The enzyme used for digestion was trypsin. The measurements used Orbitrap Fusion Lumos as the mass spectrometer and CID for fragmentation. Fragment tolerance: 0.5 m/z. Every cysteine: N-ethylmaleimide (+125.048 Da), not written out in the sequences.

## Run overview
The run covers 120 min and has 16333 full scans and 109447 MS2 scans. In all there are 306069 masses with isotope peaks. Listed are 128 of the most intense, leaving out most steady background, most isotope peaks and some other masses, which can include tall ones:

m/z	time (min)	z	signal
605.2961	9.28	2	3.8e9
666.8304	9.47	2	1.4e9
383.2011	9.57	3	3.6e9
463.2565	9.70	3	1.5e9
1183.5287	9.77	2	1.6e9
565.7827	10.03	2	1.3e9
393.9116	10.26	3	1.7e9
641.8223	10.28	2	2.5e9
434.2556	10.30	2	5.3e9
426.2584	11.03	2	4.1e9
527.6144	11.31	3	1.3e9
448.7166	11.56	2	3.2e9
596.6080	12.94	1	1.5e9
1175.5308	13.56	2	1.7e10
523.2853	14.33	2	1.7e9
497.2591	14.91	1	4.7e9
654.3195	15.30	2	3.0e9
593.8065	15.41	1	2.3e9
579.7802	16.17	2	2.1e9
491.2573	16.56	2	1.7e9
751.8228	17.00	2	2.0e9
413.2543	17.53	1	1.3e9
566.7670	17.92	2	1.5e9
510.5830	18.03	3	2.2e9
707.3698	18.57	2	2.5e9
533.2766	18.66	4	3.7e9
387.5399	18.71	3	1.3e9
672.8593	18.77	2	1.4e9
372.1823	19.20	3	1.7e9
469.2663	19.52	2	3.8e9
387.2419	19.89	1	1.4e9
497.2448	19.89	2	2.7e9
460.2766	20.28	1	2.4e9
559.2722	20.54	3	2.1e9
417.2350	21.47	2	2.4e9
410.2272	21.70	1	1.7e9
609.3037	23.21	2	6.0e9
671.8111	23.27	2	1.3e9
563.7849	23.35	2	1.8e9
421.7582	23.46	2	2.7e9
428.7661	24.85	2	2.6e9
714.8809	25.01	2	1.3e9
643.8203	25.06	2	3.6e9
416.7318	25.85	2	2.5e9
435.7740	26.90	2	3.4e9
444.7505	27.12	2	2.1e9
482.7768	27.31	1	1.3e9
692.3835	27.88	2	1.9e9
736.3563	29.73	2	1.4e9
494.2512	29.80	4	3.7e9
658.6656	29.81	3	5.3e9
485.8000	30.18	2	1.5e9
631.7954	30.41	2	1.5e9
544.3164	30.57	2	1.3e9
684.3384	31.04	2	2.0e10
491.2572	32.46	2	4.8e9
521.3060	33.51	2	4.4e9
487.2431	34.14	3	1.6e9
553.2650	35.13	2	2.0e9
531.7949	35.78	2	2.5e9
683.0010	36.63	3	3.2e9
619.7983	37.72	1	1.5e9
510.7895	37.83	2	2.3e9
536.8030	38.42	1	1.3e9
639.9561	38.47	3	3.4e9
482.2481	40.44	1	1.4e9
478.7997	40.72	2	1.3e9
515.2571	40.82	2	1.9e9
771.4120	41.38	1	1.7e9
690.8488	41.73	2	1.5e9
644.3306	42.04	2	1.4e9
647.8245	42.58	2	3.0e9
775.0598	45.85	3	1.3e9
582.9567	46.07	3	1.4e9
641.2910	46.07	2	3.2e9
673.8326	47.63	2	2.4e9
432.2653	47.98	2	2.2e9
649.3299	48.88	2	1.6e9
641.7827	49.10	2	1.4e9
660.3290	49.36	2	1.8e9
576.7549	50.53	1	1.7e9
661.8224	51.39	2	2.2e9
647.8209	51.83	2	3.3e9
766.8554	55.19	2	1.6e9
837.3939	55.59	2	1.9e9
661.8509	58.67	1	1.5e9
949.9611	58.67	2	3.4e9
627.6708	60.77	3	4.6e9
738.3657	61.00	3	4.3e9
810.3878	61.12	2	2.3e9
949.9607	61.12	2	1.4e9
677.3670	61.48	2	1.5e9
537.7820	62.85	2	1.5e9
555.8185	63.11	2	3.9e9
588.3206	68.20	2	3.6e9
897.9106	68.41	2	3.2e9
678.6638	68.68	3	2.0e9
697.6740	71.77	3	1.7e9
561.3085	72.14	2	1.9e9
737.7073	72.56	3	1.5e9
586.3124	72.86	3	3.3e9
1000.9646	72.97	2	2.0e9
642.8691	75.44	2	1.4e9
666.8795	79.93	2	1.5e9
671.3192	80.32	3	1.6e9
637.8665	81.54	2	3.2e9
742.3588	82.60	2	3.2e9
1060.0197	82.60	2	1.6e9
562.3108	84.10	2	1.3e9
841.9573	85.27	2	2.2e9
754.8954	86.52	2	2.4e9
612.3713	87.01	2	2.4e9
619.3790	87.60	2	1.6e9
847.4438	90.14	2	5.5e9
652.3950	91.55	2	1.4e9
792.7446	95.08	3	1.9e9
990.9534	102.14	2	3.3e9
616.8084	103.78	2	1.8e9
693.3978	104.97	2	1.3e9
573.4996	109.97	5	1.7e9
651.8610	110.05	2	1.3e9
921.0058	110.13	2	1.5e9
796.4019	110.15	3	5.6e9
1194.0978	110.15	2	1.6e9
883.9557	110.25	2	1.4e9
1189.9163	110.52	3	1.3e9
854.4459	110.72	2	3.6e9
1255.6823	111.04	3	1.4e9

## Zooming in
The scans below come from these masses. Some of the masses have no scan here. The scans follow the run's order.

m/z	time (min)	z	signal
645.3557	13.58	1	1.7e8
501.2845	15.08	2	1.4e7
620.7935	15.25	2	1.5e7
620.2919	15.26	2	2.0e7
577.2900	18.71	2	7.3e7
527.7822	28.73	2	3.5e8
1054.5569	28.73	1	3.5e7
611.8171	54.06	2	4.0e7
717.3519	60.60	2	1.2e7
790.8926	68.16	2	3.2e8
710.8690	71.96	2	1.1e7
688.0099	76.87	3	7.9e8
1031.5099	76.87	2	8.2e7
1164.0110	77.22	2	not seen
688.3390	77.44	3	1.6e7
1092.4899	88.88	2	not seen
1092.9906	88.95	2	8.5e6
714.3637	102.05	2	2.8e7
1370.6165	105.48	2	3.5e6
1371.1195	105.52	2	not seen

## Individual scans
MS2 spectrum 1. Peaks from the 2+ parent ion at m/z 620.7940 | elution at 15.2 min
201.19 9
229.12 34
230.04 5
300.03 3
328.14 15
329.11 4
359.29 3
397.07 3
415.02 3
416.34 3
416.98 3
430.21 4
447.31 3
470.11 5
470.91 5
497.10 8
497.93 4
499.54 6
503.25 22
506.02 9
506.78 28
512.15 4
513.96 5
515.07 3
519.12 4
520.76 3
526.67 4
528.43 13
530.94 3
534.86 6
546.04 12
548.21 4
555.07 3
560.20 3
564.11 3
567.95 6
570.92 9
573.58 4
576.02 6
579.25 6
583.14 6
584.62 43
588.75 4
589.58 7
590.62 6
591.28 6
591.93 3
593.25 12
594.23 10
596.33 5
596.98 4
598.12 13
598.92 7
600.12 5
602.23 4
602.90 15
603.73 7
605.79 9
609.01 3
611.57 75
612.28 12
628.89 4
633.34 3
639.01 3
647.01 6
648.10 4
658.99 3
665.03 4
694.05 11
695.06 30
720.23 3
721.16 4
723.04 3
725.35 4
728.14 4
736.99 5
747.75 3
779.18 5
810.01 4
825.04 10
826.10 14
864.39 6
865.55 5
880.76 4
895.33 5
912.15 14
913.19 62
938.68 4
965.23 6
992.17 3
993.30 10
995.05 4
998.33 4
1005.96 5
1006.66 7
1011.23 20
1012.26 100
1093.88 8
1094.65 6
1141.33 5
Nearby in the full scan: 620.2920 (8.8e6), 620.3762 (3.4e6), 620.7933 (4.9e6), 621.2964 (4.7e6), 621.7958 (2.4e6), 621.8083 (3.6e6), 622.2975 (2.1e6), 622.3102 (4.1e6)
Rank 1: VEVSMTSEETK as its M+1 isotope (confidence 99%)
Assignments: 506.02 = y4; 593.25 = y5; 694.05 = y6; 825.04 = y7; 912.15 = y8; 1011.23 = y9; 570.92 = y10++; 229.12 = b2; 328.14 = b3; 415.02 = b4; 546.04 = b5; 647.01 = b6; 992.17 = b9; 576.02 = y5-NH3; 993.30 = y9-H2O; 397.07 = b4-H2O; 300.03 = a3; 611.57 = parent-H2O++

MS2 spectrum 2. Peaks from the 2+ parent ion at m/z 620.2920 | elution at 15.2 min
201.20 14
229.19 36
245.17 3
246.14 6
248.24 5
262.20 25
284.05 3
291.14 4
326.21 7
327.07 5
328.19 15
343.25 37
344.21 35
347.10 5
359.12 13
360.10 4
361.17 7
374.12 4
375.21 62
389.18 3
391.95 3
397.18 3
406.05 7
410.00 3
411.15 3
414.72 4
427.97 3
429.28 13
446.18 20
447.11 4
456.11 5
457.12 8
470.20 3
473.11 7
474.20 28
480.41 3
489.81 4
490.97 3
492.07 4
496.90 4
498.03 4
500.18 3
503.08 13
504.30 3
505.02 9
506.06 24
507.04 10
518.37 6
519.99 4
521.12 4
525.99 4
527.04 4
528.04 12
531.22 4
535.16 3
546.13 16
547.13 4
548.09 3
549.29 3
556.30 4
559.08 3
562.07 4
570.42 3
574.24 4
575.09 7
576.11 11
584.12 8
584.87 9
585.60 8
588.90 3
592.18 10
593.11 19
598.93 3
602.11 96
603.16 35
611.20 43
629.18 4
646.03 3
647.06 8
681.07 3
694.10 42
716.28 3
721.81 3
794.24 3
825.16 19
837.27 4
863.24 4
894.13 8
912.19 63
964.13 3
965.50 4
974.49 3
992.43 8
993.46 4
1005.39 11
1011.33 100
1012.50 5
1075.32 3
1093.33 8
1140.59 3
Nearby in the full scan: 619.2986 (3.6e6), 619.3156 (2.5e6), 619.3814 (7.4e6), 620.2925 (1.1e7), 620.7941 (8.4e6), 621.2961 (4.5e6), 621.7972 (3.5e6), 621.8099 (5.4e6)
Rank 1: VEVSMTSEETK (confidence 99%)
Assignments: 506.06 = y4; 593.11 = y5; 694.10 = y6; 825.16 = y7; 912.19 = y8; 1011.33 = y9; 229.19 = b2; 328.19 = b3; 546.13 = b5; 647.06 = b6; 863.24 = b8; 1093.33 = b10; 359.12 = y3-H2O; 575.09 = y5-H2O; 576.11 = y5-NH3; 397.18 = b4-H2O; 528.04 = b5-H2O; 629.18 = b6-H2O; 716.28 = b7-H2O; 1075.32 = b10-H2O; 201.20 = a2; 611.20 = parent-H2O++; 507.04 = y4 isotope; 547.13 = b5 isotope; 1012.50 = y9 isotope

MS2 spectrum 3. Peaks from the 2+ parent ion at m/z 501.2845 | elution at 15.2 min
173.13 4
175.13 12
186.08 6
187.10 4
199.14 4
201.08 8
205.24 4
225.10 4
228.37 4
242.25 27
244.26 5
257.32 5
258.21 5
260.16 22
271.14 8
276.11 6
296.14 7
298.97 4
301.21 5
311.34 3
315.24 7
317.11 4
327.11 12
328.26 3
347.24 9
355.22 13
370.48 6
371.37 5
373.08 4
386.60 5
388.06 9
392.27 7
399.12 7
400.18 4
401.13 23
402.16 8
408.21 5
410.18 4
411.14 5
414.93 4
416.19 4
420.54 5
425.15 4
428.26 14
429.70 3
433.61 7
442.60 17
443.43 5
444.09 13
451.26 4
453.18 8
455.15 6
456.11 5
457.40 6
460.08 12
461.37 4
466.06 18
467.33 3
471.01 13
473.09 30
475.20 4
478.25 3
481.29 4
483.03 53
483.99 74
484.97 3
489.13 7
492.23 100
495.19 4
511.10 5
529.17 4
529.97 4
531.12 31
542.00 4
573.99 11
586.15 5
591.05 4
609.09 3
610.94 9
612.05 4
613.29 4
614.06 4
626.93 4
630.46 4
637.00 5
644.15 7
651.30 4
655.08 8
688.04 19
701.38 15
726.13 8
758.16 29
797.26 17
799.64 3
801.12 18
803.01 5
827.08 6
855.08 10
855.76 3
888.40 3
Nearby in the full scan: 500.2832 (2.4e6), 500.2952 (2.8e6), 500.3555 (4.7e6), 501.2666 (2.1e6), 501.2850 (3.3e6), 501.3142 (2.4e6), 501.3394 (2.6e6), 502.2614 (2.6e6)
Rank 1: LSISKDNPK (confidence 90%)
Assignments: 473.09 = y4; 688.04 = y6; 801.12 = y7; 529.17 = b5; 644.15 = b6; 758.16 = b7; 855.08 = b8; 511.10 = b5-H2O; 401.13 = b4 or y7++; 492.23 = parent-H2O++

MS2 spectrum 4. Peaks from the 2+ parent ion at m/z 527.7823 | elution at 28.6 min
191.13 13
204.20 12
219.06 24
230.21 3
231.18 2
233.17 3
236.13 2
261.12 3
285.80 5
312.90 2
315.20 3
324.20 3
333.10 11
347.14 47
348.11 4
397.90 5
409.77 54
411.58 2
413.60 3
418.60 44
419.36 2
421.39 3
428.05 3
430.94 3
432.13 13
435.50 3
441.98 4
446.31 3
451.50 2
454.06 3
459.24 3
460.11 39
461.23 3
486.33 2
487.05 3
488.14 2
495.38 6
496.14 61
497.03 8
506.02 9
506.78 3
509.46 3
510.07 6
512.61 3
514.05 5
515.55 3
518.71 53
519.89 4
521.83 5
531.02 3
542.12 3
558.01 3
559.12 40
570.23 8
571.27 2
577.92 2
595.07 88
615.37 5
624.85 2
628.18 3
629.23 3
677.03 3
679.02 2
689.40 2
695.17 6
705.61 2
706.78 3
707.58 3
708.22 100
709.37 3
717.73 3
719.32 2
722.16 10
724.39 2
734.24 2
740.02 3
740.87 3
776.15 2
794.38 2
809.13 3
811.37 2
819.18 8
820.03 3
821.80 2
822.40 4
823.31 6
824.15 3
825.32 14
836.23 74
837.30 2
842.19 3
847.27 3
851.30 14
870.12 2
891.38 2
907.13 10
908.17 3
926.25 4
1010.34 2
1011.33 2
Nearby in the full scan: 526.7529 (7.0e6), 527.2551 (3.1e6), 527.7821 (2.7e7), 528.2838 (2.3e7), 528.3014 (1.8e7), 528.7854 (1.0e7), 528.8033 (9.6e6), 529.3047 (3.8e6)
Rank 1: FAQIVYEGK (confidence 99%)
Assignments: 204.20 = y2; 333.10 = y3; 496.14 = y4; 595.07 = y5; 708.22 = y6; 836.23 = y7; 418.60 = y7++; 907.13 = y8; 219.06 = b2; 347.14 = b3; 460.11 = b4; 559.12 = b5; 722.16 = b6; 851.30 = b7; 542.12 = b5-NH3; 891.38 = b8-NH3; 191.13 = a2; 432.13 = a4; 518.71 = parent-H2O++; 461.23 = b4 isotope; 497.03 = y4 isotope; 709.37 = y6 isotope; 837.30 = y7 isotope

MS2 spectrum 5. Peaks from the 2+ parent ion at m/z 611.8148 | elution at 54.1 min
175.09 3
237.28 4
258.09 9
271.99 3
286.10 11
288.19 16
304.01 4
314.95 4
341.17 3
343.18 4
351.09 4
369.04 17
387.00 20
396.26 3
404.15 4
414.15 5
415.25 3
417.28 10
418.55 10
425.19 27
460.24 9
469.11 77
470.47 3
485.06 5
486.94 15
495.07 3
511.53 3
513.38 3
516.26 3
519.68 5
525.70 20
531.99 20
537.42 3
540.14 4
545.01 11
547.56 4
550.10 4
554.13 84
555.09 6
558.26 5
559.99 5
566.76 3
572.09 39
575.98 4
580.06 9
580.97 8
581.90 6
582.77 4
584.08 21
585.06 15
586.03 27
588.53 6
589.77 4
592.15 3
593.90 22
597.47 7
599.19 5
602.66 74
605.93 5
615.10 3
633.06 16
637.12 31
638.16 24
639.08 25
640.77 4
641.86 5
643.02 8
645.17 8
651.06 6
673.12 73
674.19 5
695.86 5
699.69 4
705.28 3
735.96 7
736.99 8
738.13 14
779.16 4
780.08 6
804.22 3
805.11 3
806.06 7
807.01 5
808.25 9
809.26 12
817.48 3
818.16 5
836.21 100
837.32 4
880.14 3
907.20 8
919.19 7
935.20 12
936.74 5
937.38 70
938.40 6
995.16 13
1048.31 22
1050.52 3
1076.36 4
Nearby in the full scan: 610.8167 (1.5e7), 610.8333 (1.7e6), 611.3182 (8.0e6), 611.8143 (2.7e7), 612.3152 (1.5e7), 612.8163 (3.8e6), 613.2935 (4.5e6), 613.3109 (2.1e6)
Rank 1: DGLTYTFHLR (confidence 99%)
Assignments: 175.09 = y1; 288.19 = y2; 425.19 = y3; 572.09 = y4; 673.12 = y5; 836.21 = y6; 418.55 = y6++; 937.38 = y7; 469.11 = y7++; 1050.52 = y8; 525.70 = y8++; 286.10 = b3; 387.00 = b4; 550.10 = b5; 651.06 = b6; 935.20 = b8; 1048.31 = b9; 818.16 = y6-H2O; 460.24 = y7-H2O++; 369.04 = b4-H2O; 531.99 = b5-H2O; 633.06 = b6-H2O; 258.09 = a3; 554.13 = y9++ or y4-H2O; 602.66 = parent-H2O++; 674.19 = y5 isotope; 837.32 = y6 isotope; 938.40 = y7 isotope

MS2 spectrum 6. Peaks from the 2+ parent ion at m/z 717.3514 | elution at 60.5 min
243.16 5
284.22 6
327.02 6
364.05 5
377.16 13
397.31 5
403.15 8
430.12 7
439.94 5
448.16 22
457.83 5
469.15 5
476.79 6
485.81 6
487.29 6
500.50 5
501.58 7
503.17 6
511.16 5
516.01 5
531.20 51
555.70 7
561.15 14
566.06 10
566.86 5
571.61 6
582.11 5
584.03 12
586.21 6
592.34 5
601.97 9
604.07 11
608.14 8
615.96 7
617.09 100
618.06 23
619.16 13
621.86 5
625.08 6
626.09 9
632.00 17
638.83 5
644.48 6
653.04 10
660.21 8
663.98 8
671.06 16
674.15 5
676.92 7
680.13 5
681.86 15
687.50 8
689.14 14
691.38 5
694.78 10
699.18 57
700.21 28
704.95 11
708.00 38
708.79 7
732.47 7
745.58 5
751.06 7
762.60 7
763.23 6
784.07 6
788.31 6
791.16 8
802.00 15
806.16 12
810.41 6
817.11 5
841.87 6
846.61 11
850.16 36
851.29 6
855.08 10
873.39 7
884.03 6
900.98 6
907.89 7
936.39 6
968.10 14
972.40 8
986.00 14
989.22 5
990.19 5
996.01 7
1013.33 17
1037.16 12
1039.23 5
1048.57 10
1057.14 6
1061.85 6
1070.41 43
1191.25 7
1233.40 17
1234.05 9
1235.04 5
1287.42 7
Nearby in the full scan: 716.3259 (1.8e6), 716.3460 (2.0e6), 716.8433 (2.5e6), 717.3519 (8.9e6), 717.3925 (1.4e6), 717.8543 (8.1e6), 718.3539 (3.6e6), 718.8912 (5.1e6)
Rank 1: SLYGYSMAIATEK (confidence 99%)
Assignments: 377.16 = y3; 448.16 = y4; 561.15 = y5; 632.00 = y6; 763.23 = y7; 850.16 = y8; 1013.33 = y9; 1070.41 = y10; 1233.40 = y11; 617.09 = y11++; 364.05 = b3; 584.03 = b5; 671.06 = b6; 802.00 = b7; 1287.42 = b12; 430.12 = y4-H2O; 403.15 = b4-H2O; 566.06 = b5-H2O; 653.04 = b6-H2O; 784.07 = b7-H2O; 855.08 = b8-H2O; 1039.23 = b10-H2O; 708.00 = parent-H2O++; 851.29 = y8 isotope

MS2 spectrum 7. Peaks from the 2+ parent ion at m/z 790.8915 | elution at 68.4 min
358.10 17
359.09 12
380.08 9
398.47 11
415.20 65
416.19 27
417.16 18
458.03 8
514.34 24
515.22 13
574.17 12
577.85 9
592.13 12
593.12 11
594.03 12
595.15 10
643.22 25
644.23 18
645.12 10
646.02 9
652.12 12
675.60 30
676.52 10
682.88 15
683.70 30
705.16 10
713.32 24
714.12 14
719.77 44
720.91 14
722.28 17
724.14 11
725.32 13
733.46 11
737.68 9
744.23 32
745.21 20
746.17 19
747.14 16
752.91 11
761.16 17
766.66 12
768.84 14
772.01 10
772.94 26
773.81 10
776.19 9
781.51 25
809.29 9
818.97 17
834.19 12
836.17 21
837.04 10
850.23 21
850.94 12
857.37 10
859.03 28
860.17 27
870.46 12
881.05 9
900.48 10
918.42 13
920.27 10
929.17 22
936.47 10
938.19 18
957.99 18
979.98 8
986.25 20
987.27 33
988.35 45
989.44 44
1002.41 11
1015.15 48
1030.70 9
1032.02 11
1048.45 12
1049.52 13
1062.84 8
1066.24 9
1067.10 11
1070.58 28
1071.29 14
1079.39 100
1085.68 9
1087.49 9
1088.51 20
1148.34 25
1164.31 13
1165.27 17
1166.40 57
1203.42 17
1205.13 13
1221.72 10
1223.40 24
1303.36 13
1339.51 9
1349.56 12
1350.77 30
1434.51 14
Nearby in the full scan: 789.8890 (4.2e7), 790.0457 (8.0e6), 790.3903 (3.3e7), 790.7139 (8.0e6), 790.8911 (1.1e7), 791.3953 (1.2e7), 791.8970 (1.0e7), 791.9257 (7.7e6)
Rank 1: no reliable match

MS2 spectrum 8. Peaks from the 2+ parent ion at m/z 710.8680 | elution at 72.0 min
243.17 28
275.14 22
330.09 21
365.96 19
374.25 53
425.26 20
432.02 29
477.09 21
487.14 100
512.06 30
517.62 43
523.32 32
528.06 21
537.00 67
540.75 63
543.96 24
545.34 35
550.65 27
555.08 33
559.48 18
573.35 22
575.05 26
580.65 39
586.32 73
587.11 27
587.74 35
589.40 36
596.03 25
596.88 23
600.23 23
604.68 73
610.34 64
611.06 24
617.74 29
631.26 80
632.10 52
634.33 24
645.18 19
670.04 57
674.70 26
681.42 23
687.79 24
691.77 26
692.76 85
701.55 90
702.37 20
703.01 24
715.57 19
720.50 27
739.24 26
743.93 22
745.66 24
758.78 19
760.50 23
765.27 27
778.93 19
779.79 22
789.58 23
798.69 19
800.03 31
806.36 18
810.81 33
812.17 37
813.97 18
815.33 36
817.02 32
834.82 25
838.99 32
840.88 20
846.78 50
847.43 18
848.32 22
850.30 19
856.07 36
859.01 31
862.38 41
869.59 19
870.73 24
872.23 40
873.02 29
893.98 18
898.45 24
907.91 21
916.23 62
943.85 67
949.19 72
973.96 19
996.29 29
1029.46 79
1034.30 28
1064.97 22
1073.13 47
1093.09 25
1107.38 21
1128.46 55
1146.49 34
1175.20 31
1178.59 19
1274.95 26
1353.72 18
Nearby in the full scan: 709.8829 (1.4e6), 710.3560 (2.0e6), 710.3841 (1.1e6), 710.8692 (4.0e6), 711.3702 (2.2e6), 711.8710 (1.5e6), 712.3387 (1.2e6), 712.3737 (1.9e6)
Rank 1: ELGGDSFEVLVQK (confidence 95%)
Assignments: 275.14 = y2; 374.25 = y3; 487.14 = y4; 586.32 = y5; 862.38 = y7; 949.19 = y8; 1178.59 = y11; 243.17 = b2; 1146.49 = b11; 1128.46 = b11-H2O; 701.55 = parent-H2O++

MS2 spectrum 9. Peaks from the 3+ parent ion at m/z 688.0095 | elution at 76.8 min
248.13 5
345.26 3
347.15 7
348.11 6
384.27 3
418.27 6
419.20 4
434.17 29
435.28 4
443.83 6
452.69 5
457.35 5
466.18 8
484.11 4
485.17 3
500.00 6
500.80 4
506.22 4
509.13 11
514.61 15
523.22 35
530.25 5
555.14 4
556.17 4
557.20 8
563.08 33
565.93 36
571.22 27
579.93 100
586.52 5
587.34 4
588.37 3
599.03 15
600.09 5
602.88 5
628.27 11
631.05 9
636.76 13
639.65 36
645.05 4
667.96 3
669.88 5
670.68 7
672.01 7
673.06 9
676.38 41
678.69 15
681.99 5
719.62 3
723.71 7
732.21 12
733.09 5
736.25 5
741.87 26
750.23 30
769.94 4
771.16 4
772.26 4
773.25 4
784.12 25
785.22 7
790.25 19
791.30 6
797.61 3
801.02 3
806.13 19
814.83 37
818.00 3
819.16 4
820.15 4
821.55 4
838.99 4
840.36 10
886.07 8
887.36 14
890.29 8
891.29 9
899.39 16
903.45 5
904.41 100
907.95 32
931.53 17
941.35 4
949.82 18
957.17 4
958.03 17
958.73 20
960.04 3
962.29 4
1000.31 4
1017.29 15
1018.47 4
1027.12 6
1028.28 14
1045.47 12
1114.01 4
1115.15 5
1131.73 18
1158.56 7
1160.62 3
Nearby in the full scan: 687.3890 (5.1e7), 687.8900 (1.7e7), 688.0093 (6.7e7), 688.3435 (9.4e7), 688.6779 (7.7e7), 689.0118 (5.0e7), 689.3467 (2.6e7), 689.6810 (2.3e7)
Rank 1: AGHYAVGQFNINNLEWTK (confidence 99%)
Assignments: 434.17 = y3; 563.08 = y4; 676.38 = y5; 790.25 = y6; 904.41 = y7; 1017.29 = y8; 509.13 = y8++; 565.93 = y9++; 639.65 = y10++; 732.21 = y12++; 500.00 = b5; 599.03 = b6; 784.12 = b8; 931.53 = b9; 466.18 = b9++; 1045.47 = b10; 523.22 = b10++; 1158.56 = b11; 579.93 = b11++; 636.76 = b12++; 750.23 = b14++; 814.83 = b15++; 907.95 = b16++; 887.36 = y7-NH3; 514.61 = b10-NH3++ or b10-H2O++; 741.87 = b14-NH3++ or b14-H2O++; 806.13 = b15-H2O++ or b15-NH3++; 949.82 = b17-NH3++ or b17-H2O++; 435.28 = y3 isotope; 600.09 = b6 isotope; 785.22 = b8 isotope; 791.30 = y6 isotope; 1018.47 = y8 isotope

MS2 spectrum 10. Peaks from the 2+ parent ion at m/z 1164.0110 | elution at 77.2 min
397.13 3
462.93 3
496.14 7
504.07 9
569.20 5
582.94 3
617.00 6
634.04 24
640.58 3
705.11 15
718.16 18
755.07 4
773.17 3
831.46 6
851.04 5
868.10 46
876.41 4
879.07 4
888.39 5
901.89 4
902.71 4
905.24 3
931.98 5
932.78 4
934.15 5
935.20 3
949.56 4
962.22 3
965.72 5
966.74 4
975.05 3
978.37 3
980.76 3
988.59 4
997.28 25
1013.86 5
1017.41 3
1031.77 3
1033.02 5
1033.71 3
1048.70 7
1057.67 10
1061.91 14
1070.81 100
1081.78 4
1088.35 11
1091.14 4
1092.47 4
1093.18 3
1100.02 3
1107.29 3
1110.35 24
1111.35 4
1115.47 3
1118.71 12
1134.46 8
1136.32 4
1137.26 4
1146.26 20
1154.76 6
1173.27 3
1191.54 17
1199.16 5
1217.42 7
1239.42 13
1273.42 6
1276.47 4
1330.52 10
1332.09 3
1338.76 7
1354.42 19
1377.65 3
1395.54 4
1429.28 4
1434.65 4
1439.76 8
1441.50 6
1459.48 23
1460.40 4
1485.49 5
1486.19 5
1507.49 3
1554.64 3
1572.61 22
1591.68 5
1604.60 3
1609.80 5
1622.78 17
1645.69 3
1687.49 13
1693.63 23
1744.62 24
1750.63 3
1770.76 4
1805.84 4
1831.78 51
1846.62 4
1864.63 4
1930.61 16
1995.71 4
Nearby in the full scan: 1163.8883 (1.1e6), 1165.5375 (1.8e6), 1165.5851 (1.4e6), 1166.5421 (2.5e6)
Rank 1: GEPIVSGDSMDELEYAGNMNAK (confidence 99%)
Assignments: 462.93 = y4; 634.04 = y6; 705.11 = y7; 868.10 = y8; 997.28 = y9; 1110.35 = y10; 1239.42 = y11; 1354.42 = y12; 1485.49 = y13; 1572.61 = y14; 1687.49 = y15; 1744.62 = y16; 1831.78 = y17; 1930.61 = y18; 1070.81 = y20++; 397.13 = b4; 496.14 = b5; 1088.35 = b11; 1217.42 = b12; 1330.52 = b13; 1459.48 = b14; 1622.78 = b15; 1693.63 = b16; 1750.63 = b17; 1864.63 = b18; 1995.71 = b19; 1092.47 = y10-H2O; 1554.64 = y14-H2O; 1061.91 = y20-H2O++; 1441.50 = b14-H2O; 1604.60 = b15-H2O; 1846.62 = b18-H2O; 1111.35 = y10 isotope; 1460.40 = b14 isotope

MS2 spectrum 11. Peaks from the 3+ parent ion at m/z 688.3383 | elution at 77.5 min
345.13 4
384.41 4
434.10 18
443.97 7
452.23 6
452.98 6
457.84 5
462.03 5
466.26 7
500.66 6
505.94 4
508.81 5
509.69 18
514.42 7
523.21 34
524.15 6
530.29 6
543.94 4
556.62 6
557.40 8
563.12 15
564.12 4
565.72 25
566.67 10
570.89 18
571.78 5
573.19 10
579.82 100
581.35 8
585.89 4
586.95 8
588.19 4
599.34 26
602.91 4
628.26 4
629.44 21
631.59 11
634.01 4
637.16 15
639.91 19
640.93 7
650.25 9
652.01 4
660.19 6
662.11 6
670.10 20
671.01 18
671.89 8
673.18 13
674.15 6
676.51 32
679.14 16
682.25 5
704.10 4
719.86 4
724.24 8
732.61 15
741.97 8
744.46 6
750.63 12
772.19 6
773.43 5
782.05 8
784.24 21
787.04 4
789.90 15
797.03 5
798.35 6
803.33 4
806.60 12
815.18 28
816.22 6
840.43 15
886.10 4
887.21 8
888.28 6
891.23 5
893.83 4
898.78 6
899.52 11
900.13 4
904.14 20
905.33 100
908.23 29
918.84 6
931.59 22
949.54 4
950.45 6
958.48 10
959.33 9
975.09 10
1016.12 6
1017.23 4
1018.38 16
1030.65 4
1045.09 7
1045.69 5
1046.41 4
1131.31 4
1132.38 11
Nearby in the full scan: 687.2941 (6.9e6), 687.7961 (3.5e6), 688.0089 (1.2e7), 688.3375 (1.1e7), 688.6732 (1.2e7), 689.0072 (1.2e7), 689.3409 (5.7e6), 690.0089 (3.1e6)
Compared with scan 9, the neutral mass is about 0.99 Da heavier. Recurring here: scan 9's b12++, b14++, b15++, b16++, y3, y4, y5 and y12++.
Rank 1: AGHYAVGQFNIN(deam)NLEWTK (confidence 75%); alternatively AGHYAVGQFNINN(deam)LEWTK (confidence 25%)
Localization is not certain.
Assignments (best match): 434.10 = y3; 563.12 = y4; 676.51 = y5; 905.33 = y7; 1018.38 = y8; 509.69 = y8++; 1132.38 = y9; 732.61 = y12++; 784.24 = b8; 523.21 = b10++; 579.82 = b11++; 637.16 = b12++; 750.63 = b14++; 815.18 = b15++; 908.23 = b16++; 570.89 = b11-H2O++; 899.52 = y15++ or b16-H2O++; 564.12 = y4 isotope

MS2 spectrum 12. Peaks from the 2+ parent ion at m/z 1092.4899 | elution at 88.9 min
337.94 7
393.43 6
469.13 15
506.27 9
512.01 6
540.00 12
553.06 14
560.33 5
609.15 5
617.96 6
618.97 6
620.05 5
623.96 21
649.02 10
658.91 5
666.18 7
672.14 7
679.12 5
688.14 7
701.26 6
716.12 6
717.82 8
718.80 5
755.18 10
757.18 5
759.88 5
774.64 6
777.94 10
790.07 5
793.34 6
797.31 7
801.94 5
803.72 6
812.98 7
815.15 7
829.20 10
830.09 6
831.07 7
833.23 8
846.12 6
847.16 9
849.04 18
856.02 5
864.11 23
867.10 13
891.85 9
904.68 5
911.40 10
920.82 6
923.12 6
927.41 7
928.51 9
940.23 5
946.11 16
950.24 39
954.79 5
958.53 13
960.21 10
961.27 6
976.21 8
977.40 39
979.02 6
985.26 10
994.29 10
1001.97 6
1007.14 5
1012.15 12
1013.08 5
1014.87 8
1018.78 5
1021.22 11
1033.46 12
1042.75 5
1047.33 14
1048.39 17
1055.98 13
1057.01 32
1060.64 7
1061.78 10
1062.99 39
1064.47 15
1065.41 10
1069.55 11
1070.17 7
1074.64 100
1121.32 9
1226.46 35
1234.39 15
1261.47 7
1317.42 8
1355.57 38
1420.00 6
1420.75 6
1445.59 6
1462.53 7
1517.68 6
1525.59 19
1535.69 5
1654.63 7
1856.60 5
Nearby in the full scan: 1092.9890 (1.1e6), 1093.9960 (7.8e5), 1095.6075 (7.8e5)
Rank 1: VDISDEGIEYLTAEEEEDK (confidence 99%)
Assignments: 649.02 = y5; 777.94 = y6; 849.04 = y7; 950.24 = y8; 1062.99 = y9; 1226.46 = y10; 1355.57 = y11; 1525.59 = y13; 1654.63 = y14; 1856.60 = y16; 985.26 = y17++; 716.12 = b7; 829.20 = b8; 958.53 = b9; 1121.32 = b10; 1234.39 = b11; 1535.69 = b14; 512.01 = b5-H2O; 940.23 = b9-H2O; 1317.42 = b12-H2O; 1517.68 = b14-H2O; 688.14 = a7; 830.09 = b8 isotope

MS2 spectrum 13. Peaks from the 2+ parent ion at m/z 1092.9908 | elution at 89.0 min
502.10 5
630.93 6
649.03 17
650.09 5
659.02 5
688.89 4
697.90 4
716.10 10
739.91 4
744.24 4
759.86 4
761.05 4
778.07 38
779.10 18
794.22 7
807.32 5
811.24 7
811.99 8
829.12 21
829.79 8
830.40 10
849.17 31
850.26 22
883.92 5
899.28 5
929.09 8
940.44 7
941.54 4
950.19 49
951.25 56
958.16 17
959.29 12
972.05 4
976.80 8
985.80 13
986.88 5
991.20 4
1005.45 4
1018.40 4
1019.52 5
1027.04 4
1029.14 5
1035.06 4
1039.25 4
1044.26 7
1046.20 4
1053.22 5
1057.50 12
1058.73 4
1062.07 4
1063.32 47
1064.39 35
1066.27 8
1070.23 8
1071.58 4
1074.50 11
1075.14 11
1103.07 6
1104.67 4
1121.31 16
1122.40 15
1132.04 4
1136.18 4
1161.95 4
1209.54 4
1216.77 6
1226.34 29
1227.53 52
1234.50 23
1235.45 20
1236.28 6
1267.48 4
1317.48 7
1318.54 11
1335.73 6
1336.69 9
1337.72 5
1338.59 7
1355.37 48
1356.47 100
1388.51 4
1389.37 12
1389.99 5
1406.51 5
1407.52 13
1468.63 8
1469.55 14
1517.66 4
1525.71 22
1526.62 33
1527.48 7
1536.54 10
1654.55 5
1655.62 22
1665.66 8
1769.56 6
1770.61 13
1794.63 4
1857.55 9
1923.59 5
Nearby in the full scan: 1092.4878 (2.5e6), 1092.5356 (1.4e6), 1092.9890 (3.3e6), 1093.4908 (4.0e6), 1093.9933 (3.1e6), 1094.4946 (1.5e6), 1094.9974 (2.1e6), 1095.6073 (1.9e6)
Rank 1: VDISDEGIEYLTAEEEEDK as its M+1 isotope (confidence 99%)
Assignments: 649.03 = y5; 778.07 = y6; 849.17 = y7; 950.19 = y8; 1063.32 = y9; 1226.34 = y10; 1355.37 = y11; 1468.63 = y12; 1654.55 = y14; 1769.56 = y15; 985.80 = y17++; 659.02 = b6; 716.10 = b7; 829.12 = b8; 958.16 = b9; 1121.31 = b10; 1234.50 = b11; 1406.51 = b13; 1046.20 = y9-NH3; 811.24 = b8-H2O; 1317.48 = b12-H2O; 1388.51 = b13-H2O; 1517.66 = b14-H2O; 650.09 = y5 isotope; 779.10 = y6 isotope; 959.29 = b9 isotope; 1064.39 = y9 isotope; 1235.45 = b11 isotope

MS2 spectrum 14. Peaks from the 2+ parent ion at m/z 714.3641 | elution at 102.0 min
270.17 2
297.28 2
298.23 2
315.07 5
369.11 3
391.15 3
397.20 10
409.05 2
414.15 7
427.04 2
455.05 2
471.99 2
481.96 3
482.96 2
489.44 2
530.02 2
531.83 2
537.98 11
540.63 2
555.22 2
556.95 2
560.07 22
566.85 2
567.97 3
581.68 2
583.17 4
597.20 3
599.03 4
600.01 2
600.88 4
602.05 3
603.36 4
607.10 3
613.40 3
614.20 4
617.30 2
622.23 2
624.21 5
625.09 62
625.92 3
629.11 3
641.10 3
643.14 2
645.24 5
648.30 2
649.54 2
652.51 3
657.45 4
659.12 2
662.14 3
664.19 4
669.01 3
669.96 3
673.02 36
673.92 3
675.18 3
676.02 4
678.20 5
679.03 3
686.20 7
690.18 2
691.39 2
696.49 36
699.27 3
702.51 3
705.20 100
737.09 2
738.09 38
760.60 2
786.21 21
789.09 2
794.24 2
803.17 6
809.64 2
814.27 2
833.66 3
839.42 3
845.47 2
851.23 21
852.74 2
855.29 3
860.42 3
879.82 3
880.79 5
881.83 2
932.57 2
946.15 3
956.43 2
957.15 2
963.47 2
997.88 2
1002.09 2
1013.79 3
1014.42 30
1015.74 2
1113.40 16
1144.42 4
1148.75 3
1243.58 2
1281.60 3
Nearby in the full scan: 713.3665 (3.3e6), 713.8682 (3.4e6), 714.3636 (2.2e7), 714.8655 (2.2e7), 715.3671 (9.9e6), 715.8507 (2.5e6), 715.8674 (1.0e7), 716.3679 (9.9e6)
Rank 1: QWVYLLSFEDK (confidence 99%)
Assignments: 391.15 = y3; 537.98 = y4; 625.09 = y5; 738.09 = y6; 851.23 = y7; 1014.42 = y8; 1113.40 = y9; 315.07 = b2; 414.15 = b3; 690.18 = b5; 803.17 = b6; 607.10 = y5-H2O; 397.20 = b3-NH3; 560.07 = b4-NH3; 673.02 = b5-NH3; 786.21 = b6-NH3; 705.20 = parent-H2O++; 625.92 = y5 isotope; 673.92 = b5-NH3 isotope

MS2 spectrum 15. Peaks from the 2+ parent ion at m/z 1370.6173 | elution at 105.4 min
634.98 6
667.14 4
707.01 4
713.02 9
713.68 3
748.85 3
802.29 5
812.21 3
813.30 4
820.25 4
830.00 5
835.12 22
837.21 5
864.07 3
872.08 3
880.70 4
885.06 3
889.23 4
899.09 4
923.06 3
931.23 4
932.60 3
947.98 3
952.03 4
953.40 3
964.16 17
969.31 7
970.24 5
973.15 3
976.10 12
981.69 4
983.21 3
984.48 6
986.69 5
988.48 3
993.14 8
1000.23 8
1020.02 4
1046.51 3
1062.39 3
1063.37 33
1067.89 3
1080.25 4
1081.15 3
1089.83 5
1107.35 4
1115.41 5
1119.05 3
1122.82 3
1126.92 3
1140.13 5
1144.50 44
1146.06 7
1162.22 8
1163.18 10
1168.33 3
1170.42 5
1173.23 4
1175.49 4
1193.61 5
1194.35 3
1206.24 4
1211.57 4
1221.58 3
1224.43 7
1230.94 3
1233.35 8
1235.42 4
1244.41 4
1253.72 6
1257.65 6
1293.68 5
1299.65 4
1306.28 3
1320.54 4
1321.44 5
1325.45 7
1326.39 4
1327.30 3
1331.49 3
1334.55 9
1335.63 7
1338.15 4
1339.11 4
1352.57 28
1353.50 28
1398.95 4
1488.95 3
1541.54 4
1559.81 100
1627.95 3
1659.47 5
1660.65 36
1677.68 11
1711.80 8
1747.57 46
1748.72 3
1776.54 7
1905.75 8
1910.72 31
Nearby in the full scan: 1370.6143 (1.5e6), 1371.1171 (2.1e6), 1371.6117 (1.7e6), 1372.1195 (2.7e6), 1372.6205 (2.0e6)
Rank 1: NFEYIYYSTPNDAVVESLSDEER (confidence 99%)
Assignments: 634.98 = y5; 835.12 = y7; 964.16 = y8; 1063.37 = y9; 1162.22 = y10; 1233.35 = y11; 1559.81 = y14; 1660.65 = y15; 1747.57 = y16; 1910.72 = y17; 667.14 = b5; 993.14 = b7; 1080.25 = b8; 1677.68 = b14; 1776.54 = b15; 1905.75 = b16; 1331.49 = y12-NH3; 1541.54 = y14-H2O; 812.21 = b6-H2O; 813.30 = b6-NH3; 976.10 = b7-NH3; 1062.39 = b8-H2O; 1163.18 = b9-H2O; 1659.47 = b14-H2O; 802.29 = a6; 1081.15 = b8 isotope

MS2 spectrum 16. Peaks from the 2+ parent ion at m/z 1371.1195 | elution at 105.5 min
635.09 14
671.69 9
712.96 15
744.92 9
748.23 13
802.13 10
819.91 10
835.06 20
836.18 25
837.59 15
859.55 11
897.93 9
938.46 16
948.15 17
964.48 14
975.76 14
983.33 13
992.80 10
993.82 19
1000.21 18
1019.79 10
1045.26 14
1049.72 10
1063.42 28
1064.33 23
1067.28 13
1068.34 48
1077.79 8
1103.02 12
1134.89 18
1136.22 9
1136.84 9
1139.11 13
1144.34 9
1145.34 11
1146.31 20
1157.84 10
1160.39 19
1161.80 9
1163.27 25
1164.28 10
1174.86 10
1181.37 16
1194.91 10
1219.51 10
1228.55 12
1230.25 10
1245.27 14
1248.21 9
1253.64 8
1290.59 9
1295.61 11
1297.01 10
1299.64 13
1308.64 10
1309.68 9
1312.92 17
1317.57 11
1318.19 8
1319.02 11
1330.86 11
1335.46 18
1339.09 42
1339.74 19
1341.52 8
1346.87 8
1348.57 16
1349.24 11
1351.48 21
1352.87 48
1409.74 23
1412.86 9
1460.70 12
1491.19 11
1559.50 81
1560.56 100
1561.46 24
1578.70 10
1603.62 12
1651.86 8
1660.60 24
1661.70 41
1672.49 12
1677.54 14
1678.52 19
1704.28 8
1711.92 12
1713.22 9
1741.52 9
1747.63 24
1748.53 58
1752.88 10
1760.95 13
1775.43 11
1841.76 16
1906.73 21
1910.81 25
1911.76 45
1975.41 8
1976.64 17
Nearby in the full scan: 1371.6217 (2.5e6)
Rank 1: NFEYIYYSTPNDAVVESLSDEER as its M+1 isotope (confidence 55%); alternatively NFEYIYYSTPN(deam)DAVVESLSDEER (confidence 45%)
The extra dalton could be deamidation or an isotope peak.
Assignments (best match): 635.09 = y5; 748.23 = y6; 835.06 = y7; 1063.42 = y9; 1348.57 = y12; 1559.50 = y14; 1660.60 = y15; 1747.63 = y16; 1910.81 = y17; 1181.37 = b9; 1578.70 = b13; 1677.54 = b14; 1145.34 = y10-NH3; 1163.27 = b9-H2O; 1560.56 = b13-H2O; 1064.33 = y9 isotope

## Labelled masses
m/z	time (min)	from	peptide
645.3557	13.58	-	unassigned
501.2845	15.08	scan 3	LSISKDNPK
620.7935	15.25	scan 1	VEVSMTSEETK as its M+1 isotope
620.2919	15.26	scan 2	VEVSMTSEETK
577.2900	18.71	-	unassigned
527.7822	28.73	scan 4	FAQIVYEGK
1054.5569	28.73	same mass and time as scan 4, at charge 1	FAQIVYEGK
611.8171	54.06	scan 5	DGLTYTFHLR
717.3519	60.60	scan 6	SLYGYSMAIATEK
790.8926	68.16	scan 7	unassigned
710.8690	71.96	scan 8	ELGGDSFEVLVQK
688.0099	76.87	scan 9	AGHYAVGQFNINNLEWTK
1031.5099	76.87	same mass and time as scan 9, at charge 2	AGHYAVGQFNINNLEWTK
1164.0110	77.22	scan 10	GEPIVSGDSMDELEYAGNMNAK
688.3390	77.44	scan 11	AGHYAVGQFNIN(deam)NLEWTK (site uncertain)
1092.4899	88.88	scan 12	VDISDEGIEYLTAEEEEDK
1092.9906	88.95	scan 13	VDISDEGIEYLTAEEEEDK as its M+1 isotope
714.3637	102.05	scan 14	QWVYLLSFEDK
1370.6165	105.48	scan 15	NFEYIYYSTPNDAVVESLSDEER
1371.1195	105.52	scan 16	NFEYIYYSTPNDAVVESLSDEER as its M+1 isotope (uncertain)